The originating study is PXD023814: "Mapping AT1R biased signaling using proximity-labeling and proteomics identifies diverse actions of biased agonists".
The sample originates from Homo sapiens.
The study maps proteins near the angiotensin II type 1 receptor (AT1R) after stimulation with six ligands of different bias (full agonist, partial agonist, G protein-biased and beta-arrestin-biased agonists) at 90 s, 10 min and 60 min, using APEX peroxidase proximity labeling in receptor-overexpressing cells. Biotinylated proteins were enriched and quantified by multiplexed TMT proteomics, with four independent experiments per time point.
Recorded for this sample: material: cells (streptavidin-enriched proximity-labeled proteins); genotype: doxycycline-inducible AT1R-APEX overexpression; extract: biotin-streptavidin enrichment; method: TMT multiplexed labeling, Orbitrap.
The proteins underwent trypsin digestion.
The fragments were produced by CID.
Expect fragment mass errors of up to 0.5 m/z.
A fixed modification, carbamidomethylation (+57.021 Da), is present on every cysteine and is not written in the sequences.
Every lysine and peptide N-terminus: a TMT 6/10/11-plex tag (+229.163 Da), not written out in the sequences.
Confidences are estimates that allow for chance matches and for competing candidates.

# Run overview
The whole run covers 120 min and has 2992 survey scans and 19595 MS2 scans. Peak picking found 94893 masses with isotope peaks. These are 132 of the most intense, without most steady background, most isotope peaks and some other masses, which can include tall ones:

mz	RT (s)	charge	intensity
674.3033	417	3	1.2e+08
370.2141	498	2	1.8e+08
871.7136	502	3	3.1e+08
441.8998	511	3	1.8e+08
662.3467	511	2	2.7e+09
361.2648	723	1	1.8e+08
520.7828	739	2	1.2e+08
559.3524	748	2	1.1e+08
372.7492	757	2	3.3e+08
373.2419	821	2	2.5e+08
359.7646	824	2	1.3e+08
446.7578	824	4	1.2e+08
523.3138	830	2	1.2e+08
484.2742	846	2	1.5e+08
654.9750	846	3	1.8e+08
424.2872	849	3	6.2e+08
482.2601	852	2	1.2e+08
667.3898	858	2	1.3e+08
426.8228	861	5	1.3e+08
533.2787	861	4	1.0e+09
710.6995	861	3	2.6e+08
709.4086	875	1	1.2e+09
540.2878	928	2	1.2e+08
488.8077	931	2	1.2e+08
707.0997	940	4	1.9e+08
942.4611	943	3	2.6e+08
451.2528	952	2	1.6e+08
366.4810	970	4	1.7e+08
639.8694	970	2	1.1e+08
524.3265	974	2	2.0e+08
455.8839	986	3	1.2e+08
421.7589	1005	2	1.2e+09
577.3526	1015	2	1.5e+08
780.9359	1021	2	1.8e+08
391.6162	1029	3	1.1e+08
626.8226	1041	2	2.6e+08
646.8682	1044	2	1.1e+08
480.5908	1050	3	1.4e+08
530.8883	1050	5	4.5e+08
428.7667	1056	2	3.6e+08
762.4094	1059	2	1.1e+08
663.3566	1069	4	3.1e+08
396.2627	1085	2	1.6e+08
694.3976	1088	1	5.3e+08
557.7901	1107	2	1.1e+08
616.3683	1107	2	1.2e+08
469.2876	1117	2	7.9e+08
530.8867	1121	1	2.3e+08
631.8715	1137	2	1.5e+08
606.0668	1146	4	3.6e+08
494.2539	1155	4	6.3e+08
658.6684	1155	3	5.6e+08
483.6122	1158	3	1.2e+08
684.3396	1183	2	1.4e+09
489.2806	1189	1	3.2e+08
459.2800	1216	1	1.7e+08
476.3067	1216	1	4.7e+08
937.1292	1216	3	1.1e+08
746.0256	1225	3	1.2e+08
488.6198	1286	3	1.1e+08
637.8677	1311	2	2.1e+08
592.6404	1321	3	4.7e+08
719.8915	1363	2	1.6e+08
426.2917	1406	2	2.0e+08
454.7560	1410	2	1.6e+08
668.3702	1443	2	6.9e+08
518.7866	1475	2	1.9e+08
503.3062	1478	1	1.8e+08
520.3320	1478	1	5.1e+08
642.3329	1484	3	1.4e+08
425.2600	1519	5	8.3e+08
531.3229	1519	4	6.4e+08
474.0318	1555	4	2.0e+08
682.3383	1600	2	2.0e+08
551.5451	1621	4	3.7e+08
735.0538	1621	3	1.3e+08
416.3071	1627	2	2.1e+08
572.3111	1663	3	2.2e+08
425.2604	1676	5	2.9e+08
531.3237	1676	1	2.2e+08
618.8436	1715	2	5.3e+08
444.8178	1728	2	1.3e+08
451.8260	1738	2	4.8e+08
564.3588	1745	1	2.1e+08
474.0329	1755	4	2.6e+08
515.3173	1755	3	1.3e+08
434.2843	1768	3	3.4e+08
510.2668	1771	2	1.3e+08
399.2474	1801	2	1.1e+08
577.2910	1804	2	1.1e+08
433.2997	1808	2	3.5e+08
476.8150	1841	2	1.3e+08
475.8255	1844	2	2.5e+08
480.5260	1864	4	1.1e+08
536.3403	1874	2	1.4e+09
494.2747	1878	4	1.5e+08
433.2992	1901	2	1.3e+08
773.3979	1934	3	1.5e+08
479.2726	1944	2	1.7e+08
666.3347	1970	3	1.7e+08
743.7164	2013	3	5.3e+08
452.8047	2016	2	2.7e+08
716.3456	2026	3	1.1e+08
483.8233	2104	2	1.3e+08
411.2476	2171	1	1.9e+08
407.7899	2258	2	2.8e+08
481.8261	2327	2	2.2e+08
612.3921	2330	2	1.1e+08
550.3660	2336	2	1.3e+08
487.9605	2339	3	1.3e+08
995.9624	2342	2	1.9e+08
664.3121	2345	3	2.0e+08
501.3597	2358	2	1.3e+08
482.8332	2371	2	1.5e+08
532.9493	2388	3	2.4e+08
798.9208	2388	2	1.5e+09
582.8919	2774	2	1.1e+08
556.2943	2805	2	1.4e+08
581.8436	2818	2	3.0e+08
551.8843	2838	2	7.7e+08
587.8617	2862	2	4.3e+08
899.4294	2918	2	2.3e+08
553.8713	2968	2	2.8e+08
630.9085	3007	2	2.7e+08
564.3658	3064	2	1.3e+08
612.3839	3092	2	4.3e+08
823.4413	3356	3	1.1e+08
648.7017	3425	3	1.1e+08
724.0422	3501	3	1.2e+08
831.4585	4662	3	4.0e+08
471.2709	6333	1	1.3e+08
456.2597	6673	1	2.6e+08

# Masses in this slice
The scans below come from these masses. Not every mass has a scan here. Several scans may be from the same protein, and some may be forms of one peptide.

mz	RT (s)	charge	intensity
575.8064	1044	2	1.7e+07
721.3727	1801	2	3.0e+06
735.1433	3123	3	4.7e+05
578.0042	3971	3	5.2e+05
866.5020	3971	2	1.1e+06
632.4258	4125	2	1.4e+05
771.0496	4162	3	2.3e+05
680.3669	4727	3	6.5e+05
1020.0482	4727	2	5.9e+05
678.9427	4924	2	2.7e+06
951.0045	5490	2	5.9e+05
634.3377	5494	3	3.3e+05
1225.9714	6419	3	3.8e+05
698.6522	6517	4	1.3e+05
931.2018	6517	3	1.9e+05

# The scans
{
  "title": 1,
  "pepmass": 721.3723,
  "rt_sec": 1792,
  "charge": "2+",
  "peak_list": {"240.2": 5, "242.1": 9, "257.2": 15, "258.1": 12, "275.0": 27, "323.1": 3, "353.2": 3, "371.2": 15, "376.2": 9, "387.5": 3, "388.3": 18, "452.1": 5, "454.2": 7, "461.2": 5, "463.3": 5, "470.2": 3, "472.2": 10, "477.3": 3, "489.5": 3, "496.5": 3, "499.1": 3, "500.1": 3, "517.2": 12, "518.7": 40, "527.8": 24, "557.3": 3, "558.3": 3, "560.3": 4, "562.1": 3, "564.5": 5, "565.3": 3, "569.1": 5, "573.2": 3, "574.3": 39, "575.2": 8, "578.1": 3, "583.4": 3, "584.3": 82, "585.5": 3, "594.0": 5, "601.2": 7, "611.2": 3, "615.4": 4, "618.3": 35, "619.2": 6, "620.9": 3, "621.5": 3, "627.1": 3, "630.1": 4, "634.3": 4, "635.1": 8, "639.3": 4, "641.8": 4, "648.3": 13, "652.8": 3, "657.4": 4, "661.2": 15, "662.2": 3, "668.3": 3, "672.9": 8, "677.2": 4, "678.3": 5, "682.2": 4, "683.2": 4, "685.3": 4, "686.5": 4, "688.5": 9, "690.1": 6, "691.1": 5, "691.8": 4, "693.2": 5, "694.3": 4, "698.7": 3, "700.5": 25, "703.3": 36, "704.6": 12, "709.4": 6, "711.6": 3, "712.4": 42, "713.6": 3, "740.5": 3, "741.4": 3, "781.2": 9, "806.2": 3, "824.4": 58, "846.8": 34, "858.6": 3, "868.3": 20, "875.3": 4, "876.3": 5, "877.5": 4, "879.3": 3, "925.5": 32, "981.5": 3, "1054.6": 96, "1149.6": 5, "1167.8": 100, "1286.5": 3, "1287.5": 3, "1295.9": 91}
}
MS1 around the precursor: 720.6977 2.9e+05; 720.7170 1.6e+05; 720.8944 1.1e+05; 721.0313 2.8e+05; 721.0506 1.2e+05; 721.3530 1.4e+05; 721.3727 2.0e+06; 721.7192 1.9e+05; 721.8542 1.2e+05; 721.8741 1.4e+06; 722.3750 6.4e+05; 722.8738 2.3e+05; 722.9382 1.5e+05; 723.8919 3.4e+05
Proposed sequence: SGSISYTELQQ
Confidence: very high
Peaks accounted for: 257.2: y2-H2O | 275.0: y2 | 371.2: y3-NH3 | 388.3: y3 | 461.2: b3 | 517.2: y4 | 574.3: b4 | 575.2: b4 iso1 | 618.3: y5 | 619.2: y5 iso1 | 661.2: b5 | 662.2: b5 iso1 | 712.4: precursor-H2O^2 | 781.2: y6 | 824.4: b6 | 868.3: y7 | 925.5: b7 | 981.5: y8 | 1054.6: b8 | 1149.6: b9-H2O | 1167.8: b9 | 1295.9: b10

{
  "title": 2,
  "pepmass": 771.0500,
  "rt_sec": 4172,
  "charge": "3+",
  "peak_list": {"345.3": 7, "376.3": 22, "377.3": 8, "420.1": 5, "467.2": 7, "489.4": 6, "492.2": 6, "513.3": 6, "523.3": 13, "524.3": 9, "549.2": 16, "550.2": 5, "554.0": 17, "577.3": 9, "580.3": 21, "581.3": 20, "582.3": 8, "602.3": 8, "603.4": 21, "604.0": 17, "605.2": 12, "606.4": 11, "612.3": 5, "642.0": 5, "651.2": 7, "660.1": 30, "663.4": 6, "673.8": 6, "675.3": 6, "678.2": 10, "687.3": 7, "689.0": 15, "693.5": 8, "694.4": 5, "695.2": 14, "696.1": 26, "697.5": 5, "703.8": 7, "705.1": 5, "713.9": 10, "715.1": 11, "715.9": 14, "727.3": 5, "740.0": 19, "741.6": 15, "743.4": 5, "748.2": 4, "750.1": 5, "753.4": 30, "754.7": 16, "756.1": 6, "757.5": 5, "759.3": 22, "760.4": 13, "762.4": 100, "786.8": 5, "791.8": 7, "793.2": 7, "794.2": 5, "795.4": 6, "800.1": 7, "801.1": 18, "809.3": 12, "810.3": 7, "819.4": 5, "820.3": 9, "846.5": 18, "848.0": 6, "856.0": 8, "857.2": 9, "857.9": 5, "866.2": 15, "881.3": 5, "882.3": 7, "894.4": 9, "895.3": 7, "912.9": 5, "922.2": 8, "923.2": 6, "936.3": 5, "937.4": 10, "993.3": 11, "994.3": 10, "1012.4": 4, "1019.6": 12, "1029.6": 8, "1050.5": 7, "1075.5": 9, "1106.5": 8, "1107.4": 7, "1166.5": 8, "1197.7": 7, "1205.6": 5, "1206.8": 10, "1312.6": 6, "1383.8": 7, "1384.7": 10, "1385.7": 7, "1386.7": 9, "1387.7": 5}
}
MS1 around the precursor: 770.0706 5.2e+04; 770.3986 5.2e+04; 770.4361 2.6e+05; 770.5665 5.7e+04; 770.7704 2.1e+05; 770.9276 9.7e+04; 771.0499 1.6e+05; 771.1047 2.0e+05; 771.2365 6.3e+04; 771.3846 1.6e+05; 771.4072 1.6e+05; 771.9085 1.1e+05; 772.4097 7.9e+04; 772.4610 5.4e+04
Proposed sequence: VALSDYDLVLAEDEEMNR
Confidence: high
Peaks accounted for: 420.1: y3 | 513.3: b3 | 549.2: y4 | 550.2: y4 iso1 | 554.0: y9^2 or b8^2 | 603.4: y10^2 or b9^2 | 660.1: b10^2 or y11^2 | 678.2: y5 | 697.5: b5-H2O | 793.2: y6 | 794.2: y6 iso1 | 993.3: y8 | 1106.5: y9 or b8

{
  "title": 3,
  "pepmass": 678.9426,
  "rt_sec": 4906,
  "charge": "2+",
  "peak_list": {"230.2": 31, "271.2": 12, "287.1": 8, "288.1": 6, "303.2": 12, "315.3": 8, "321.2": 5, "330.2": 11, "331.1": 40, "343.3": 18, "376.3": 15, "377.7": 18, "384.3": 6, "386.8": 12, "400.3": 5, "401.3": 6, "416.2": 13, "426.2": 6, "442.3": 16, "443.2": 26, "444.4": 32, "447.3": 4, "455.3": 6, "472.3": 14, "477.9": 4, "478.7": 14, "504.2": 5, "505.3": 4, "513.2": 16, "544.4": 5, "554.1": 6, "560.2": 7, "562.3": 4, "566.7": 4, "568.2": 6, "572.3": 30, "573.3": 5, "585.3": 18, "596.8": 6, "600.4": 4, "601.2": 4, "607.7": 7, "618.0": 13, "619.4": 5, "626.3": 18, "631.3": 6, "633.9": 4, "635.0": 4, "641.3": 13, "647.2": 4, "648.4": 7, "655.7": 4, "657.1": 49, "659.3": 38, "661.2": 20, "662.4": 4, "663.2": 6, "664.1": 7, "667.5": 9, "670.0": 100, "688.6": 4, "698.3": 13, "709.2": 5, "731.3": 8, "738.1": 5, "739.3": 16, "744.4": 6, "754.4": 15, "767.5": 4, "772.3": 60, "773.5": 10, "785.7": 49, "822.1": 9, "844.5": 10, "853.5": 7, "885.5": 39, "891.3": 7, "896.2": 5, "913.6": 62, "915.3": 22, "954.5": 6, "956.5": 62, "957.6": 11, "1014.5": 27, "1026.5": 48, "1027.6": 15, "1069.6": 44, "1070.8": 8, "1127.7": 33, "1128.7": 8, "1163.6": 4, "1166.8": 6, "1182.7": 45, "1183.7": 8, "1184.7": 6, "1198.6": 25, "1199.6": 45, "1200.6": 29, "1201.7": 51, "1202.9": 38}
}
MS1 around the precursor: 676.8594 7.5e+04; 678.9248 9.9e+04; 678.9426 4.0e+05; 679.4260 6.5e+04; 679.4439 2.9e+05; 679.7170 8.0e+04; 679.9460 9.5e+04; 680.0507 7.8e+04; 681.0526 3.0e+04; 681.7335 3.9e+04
Proposed sequence: TIQSIIAIIR
Confidence: very high
Peaks accounted for: 271.2: y2-NH3 | 303.2: a1 | 331.1: b1 | 401.3: y3 | 416.2: a2 | 426.2: b2-H2O | 444.4: b2 | 455.3: y4-NH3 | 472.3: y4 | 544.4: a3 | 572.3: b3 | 573.3: b3 iso1 | 585.3: y5 | 631.3: a4 | 641.3: b4-H2O | 659.3: b4 | 670.0: precursor-H2O^2 | 698.3: y6 | 754.4: b5-H2O | 767.5: y7-H2O | 772.3: b5 | 885.5: b6 | 913.6: y8 | 956.5: b7 | 957.6: b7 iso1 | 1026.5: y9 | 1027.6: y9 iso1 | 1069.6: b8 | 1070.8: b8 iso1 | 1182.7: b9 | 1183.7: b9 iso1

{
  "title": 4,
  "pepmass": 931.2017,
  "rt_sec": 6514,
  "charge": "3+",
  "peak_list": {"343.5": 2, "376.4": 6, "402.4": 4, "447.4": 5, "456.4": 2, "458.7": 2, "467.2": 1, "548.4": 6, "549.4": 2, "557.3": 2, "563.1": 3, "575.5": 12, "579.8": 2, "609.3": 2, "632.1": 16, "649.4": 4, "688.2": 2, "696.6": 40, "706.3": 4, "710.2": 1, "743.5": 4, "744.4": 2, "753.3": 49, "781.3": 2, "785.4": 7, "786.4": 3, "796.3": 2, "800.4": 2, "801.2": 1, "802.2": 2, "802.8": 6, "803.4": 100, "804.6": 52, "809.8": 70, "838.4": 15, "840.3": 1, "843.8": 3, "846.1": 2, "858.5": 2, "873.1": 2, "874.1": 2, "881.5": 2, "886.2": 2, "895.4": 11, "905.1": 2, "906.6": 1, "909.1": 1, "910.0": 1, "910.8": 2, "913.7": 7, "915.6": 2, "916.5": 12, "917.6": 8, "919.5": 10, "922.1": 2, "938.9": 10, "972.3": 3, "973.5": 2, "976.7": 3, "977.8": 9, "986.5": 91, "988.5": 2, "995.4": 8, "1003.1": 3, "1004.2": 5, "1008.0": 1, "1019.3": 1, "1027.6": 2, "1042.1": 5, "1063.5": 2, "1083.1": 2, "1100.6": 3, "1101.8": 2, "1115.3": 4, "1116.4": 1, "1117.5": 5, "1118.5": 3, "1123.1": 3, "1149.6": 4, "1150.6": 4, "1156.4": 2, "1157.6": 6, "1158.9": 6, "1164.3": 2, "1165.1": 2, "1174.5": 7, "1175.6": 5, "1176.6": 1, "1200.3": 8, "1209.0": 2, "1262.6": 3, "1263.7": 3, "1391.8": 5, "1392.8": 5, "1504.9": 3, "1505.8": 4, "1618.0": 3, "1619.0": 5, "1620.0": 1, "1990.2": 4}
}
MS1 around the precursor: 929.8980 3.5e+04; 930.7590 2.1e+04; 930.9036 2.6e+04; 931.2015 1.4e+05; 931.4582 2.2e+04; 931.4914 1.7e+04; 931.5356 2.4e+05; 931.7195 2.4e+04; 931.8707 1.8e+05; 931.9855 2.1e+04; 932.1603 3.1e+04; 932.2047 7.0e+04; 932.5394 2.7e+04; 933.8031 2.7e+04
Proposed sequence: ILTSVDQYLELIGNSLPGTTAK
Confidence: very high
Peaks accounted for: 376.4: y1 | 402.4: y6^2 | 447.4: y2 | 548.4: y3 | 549.4: y3 iso1 | 557.3: b3 | 575.5: b8^2 | 632.1: b9^2 | 649.4: y4 | 696.6: b10^2 | 706.3: y5 | 743.5: b5 | 744.4: b5 iso1 | 753.3: b11^2 | 785.4: y6-H2O | 803.4: y6 | 804.6: y6 iso1 | 809.8: b12^2 | 838.4: b13^2 | 858.5: b6 | 895.4: b14^2 | 916.5: y7 | 917.6: y7 iso1 | 938.9: b15^2 | 986.5: b7 | 995.4: b16^2 | 1100.6: y9-NH3 | 1101.8: y9-NH3 iso1 | 1117.5: y9 | 1118.5: y9 iso1 | 1149.6: b8 | 1157.6: y10-NH3 | 1262.6: b9 | 1391.8: b10 | 1504.9: b11 | 1618.0: b12

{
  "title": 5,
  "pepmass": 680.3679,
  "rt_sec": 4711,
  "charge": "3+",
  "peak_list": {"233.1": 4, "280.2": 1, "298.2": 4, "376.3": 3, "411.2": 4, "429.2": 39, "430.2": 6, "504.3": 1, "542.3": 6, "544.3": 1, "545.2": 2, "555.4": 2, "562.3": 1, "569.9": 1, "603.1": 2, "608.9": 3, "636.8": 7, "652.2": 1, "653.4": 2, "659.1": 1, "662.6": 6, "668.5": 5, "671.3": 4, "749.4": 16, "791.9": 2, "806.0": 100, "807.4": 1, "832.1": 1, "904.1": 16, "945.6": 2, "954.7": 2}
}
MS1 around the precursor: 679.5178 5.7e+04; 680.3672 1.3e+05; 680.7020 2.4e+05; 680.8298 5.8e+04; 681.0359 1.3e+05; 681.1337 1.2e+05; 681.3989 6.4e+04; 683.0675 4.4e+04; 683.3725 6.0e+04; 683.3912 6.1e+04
Proposed sequence: VEHESFEEPALIPVTL
Confidence: very high
Peaks accounted for: 233.1: y2 | 298.2: b3^2 | 411.2: y4-H2O | 429.2: y4 | 542.3: y5 | 608.9: b8^2 | 749.4: b11^2 | 806.0: b12^2 | 904.1: b14^2

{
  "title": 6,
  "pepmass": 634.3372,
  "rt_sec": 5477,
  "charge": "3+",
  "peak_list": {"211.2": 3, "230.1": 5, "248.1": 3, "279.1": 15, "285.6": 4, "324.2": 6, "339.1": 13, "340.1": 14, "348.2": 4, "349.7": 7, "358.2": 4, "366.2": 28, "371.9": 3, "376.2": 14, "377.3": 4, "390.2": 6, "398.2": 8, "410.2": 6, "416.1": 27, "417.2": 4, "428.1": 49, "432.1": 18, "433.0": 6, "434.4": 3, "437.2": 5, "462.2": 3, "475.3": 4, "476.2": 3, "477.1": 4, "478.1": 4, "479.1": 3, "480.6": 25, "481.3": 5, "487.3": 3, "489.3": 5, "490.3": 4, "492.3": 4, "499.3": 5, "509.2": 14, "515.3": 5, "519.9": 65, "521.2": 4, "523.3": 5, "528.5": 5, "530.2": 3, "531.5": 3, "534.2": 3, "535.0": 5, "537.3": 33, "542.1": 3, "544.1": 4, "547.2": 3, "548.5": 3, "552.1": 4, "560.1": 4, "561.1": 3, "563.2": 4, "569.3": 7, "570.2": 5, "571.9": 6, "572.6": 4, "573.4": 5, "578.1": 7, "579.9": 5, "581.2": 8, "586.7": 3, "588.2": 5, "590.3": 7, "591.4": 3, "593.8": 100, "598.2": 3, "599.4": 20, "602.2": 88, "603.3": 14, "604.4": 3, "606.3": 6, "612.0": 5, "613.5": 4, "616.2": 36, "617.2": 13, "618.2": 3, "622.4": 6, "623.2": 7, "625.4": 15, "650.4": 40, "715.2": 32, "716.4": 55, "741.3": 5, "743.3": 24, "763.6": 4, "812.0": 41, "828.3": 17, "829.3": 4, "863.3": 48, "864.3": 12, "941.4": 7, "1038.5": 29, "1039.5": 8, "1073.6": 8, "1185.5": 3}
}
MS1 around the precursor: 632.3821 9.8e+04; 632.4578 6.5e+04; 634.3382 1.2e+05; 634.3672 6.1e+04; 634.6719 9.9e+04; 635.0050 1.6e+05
Proposed sequence: CPTQFPLILWHPY
Confidence: very high
Peaks accounted for: 279.1: y2 | 390.2: b1 | 416.1: y3 | 417.2: y3 iso1 | 432.1: b5^2 | 480.6: b6^2 | 487.3: b2 | 519.9: y8^2 | 537.3: b7^2 | 588.2: b3 | 593.8: b8^2 or y9^2 | 602.2: y4 | 603.3: y4 iso1 | 650.4: b9^2 | 715.2: y5 | 716.4: b4 | 743.3: b10^2 | 812.0: b11^2 | 828.3: y6 | 829.3: y6 iso1 | 863.3: b5 | 864.3: b5 iso1 | 941.4: y7 | 1038.5: y8 | 1039.5: y8 iso1 | 1073.6: b7 | 1185.5: y9

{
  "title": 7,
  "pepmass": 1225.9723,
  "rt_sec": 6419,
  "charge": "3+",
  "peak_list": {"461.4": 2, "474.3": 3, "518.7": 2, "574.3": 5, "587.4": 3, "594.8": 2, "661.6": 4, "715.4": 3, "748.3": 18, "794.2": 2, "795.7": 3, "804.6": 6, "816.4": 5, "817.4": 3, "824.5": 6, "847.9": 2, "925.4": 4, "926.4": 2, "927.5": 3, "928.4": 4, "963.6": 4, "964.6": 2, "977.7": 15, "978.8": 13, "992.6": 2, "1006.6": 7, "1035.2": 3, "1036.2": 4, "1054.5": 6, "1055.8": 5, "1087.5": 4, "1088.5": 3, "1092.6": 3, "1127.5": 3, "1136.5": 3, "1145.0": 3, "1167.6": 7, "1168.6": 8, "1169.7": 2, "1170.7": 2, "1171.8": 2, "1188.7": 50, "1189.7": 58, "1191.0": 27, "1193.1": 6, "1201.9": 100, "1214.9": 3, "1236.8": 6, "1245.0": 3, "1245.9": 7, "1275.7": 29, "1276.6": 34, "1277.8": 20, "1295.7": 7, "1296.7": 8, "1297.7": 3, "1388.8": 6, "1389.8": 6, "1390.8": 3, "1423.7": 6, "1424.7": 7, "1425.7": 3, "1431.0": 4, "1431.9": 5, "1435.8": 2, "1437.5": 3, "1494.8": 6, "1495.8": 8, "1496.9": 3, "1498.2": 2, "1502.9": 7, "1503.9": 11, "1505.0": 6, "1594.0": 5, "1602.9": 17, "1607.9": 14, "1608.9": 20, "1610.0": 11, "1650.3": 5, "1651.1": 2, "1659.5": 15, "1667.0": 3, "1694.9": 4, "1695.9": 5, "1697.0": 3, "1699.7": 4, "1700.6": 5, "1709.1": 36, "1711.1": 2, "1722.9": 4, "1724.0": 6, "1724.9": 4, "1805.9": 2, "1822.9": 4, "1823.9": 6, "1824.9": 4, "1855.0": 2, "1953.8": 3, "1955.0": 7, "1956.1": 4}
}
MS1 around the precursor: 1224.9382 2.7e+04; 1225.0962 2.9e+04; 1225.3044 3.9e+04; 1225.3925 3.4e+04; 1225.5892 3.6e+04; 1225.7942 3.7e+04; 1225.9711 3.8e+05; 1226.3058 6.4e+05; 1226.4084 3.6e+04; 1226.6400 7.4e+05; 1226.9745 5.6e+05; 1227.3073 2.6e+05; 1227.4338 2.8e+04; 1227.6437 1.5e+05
Relative to scan 1, the neutral mass is about 2234.17 Da heavier. Recurring here: that scan's b3, b4, b6, b7, b8, b9 and b10.
Proposed sequence: SGSISYTELQQALSQMGYNLSPQFTQLLVSR
Confidence: very high
Peaks accounted for: 461.4: b3 | 474.3: y4 | 574.3: b4 | 587.4: y5 | 715.4: y6 | 824.5: b6 | 925.4: b7 | 926.4: b7 iso1 | 927.5: y16^2 | 963.6: y8 | 964.6: y8 iso1 | 977.7: b16^2 | 1035.2: y18^2 | 1054.5: b8 | 1087.5: b18^2 | 1167.6: b9 | 1170.7: y10-H2O | 1171.8: y10-H2O iso1 | 1188.7: y10 | 1191.0: y21^2 | 1275.7: y11 | 1295.7: b10 | 1388.8: y12 | 1423.7: b11 | 1424.7: b11 iso1 | 1494.8: b12 | 1502.9: y13 | 1607.9: b13 | 1694.9: b14 | 1722.9: y15 | 1822.9: b15

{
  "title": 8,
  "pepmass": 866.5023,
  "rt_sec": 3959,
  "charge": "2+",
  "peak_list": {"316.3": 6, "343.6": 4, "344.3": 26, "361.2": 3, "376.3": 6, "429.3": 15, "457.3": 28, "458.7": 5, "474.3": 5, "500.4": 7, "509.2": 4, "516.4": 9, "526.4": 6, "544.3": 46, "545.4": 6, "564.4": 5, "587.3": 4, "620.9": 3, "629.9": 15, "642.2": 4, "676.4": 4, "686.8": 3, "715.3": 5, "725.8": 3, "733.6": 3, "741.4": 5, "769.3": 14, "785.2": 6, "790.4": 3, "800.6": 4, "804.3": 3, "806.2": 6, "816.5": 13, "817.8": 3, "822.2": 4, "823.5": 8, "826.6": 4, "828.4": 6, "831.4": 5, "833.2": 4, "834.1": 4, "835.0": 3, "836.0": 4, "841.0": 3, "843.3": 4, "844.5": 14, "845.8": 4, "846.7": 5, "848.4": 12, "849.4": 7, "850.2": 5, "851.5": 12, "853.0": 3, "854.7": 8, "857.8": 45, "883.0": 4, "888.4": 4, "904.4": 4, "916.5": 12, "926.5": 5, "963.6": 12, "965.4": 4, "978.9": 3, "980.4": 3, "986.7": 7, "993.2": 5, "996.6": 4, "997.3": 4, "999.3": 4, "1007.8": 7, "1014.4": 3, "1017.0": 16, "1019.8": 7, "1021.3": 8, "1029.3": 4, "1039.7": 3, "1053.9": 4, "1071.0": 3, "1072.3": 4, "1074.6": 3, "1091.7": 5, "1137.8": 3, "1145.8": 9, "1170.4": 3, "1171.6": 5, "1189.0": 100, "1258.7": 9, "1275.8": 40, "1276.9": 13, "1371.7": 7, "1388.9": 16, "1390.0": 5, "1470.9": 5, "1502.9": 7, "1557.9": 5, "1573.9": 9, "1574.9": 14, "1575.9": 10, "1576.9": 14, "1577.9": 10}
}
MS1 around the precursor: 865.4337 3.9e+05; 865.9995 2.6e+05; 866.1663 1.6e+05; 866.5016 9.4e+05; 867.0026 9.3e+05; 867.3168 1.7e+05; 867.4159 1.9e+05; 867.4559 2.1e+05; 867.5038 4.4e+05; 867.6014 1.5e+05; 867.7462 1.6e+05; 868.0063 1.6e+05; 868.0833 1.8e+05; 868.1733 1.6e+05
Relative to scan 7, this peptide measures about 1943.91 Da lighter. Recurring here: scan 7's y4, y8, y11 and y12.
Proposed sequence: NLSPQFTQLLVSR
Confidence: very high
Peaks accounted for: 316.3: a1 | 344.3: b1 | 361.2: y3 | 429.3: a2 | 457.3: b2 | 474.3: y4 | 516.4: a3 | 526.4: b3-H2O | 544.3: b3 | 545.4: b3 iso1 | 741.4: a5 | 769.3: b5 | 816.5: y7 | 857.8: precursor-H2O^2 | 916.5: b6 | 963.6: y8 | 1074.6: y9-NH3 | 1091.7: y9 | 1145.8: b8 | 1171.6: y10-NH3 | 1258.7: b9 | 1275.8: y11 | 1276.9: y11 iso1 | 1388.9: y12 | 1390.0: y12 iso1 | 1470.9: b11 | 1557.9: b12

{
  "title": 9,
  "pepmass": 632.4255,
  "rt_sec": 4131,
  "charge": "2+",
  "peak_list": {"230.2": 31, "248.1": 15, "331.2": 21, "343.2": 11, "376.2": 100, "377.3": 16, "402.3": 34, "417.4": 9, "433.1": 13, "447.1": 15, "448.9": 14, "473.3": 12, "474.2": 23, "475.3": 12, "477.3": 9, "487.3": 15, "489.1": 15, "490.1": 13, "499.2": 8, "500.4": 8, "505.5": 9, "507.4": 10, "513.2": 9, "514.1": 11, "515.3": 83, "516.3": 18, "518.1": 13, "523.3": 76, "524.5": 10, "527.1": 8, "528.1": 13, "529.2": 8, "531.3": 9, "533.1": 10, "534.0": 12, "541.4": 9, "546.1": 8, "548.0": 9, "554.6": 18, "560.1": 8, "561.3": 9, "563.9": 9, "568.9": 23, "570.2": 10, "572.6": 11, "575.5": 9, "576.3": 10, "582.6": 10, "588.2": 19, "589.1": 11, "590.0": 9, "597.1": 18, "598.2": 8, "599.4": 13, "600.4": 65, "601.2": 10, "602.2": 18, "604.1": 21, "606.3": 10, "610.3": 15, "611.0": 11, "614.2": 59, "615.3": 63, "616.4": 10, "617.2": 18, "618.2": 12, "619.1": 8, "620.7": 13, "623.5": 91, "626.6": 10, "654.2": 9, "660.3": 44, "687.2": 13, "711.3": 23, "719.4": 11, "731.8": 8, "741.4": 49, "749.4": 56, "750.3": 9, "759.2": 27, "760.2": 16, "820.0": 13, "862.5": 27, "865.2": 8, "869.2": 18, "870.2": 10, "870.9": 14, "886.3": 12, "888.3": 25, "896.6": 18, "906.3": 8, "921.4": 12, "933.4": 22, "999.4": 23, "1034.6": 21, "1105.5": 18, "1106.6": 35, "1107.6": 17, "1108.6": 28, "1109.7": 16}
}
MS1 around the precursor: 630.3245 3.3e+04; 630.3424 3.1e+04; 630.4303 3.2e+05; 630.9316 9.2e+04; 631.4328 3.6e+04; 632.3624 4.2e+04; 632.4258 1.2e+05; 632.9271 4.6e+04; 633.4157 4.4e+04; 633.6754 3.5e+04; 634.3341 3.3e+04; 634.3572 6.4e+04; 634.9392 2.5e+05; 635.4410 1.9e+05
Proposed sequence: TALLIFK
Confidence: high
Peaks accounted for: 331.2: b1 | 376.2: y1 | 377.3: y1 iso1 | 402.3: b2 | 487.3: a3 | 515.3: b3 | 516.3: b3 iso1 | 523.3: y2 | 623.5: precursor-H2O^2 | 741.4: b5 | 749.4: y4 | 750.3: y4 iso1 | 862.5: y5

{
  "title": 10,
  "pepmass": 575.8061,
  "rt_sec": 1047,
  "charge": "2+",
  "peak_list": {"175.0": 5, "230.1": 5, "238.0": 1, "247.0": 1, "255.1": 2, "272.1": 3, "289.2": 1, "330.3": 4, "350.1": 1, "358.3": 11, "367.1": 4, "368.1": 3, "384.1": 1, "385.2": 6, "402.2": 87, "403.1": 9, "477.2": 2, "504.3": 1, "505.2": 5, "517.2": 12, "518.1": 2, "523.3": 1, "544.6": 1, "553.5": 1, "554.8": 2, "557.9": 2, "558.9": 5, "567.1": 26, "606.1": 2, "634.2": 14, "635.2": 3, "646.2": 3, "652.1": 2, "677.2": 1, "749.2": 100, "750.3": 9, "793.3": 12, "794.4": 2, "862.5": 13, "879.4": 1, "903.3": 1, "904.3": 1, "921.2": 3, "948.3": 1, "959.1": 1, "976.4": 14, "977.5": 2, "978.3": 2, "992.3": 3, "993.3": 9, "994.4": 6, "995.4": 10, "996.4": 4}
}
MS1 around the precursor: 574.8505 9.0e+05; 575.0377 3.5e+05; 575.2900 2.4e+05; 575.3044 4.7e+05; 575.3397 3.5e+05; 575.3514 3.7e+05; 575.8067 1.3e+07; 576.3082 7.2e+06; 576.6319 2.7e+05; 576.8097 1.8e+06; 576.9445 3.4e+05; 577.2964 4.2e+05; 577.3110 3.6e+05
Proposed sequence: QFEDLNR
Confidence: very high
Peaks accounted for: 175.0: y1 | 272.1: y2-NH3 | 330.3: a1 | 358.3: b1 | 385.2: y3-NH3 | 402.2: y3 | 403.1: y3 iso1 | 505.2: b2 | 517.2: y4 | 518.1: y4 iso1 | 634.2: b3 | 635.2: b3 iso1 | 646.2: y5 | 749.2: b4 | 750.3: b4 iso1 | 793.3: y6 | 794.4: y6 iso1 | 862.5: b5 | 976.4: b6 | 977.5: b6 iso1

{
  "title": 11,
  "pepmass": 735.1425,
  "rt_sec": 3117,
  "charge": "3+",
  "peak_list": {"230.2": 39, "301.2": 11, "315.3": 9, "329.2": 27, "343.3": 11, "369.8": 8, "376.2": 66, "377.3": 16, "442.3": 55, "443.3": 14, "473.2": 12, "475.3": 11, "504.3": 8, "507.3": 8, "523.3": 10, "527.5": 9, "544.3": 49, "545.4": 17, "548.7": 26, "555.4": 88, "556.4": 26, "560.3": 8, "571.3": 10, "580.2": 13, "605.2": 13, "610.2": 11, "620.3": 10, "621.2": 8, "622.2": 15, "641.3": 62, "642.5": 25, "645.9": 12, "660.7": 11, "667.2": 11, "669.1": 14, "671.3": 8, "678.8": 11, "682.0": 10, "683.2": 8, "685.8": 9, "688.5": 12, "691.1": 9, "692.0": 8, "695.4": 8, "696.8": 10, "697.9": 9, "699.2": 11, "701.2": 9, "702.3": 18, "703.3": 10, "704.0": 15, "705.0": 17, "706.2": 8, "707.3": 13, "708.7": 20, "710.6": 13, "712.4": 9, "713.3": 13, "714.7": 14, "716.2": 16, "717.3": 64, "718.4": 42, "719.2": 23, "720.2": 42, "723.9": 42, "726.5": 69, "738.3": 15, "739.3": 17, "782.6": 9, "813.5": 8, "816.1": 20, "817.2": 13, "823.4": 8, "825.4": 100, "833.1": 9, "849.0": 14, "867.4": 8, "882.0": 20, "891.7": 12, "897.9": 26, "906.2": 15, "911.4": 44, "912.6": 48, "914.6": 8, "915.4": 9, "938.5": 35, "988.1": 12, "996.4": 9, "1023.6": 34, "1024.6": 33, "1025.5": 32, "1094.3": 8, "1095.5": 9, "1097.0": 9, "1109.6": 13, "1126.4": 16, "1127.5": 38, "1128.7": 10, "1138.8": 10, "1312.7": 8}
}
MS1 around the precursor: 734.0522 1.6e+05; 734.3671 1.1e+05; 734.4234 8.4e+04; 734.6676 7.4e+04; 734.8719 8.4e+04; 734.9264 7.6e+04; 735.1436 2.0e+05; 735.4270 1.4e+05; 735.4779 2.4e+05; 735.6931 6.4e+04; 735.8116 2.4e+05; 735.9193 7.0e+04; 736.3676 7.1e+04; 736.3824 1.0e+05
Proposed sequence: VLIPSQQIKPPPAK
Confidence: very high
Peaks accounted for: 301.2: a1 | 329.2: b1 | 369.8: y5^2 | 376.2: y1 | 377.3: y1 iso1 | 442.3: b2 | 443.3: b2 iso1 | 544.3: y3 | 545.4: y3 iso1 | 555.4: b3 | 556.4: b3 iso1 | 641.3: y4 | 642.5: y4 iso1 | 669.1: y8^2 | 825.4: y11^2 | 867.4: b6 | 882.0: y12^2 | 914.6: b13^2 | 938.5: y13^2

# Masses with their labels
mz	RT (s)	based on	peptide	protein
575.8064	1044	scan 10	QFEDLNR	GNAI3 (or a close relative)
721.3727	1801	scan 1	SGSISYTELQQ	PEF1
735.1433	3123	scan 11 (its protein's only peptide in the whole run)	VLIPSQQIKPPPAK	PALS1 (rests on one peptide)
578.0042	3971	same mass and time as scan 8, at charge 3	NLSPQFTQLLVSR	PEF1
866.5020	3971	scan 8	NLSPQFTQLLVSR	PEF1
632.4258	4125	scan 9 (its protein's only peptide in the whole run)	TALLIFK	TPCN1 (rests on one peptide)
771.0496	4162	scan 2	VALSDYDLVLAEDEEMNR	GNAI3 (or a close relative)
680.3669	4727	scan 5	VEHESFEEPALIPVTL	NECTIN2
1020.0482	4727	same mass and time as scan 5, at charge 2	VEHESFEEPALIPVTL	NECTIN2
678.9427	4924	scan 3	TIQSIIAIIR	GNAI3 (or a close relative)
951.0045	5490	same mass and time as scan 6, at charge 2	CPTQFPLILWHPY	NIBAN2
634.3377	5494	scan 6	CPTQFPLILWHPY	NIBAN2
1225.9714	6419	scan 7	SGSISYTELQQALSQMGYNLSPQFTQLLVSR	PEF1
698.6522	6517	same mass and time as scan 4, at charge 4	ILTSVDQYLELIGNSLPGTTAK	NIBAN2
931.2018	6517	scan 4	ILTSVDQYLELIGNSLPGTTAK	NIBAN2

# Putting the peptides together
- Scans 1, 7 and 8: 3 peptides of Peflin (PEF1, Q9UBV8). These scans cover residues 198-228 of its 284 residues.
- Scans 2, 3 and 10: 3 peptides of Guanine nucleotide-binding protein G(i) subunit alpha-3 (GNAI3, P08754). These scans cover residues 77-86, 225-242 and 306-312 of its 354 residues. Each could also come from a close relative.
- Scans 4 and 6: 2 peptides of Protein Niban 2 (NIBAN2, Q96TA1). These scans cover residues 124-145 and 154-166 of its 746 residues.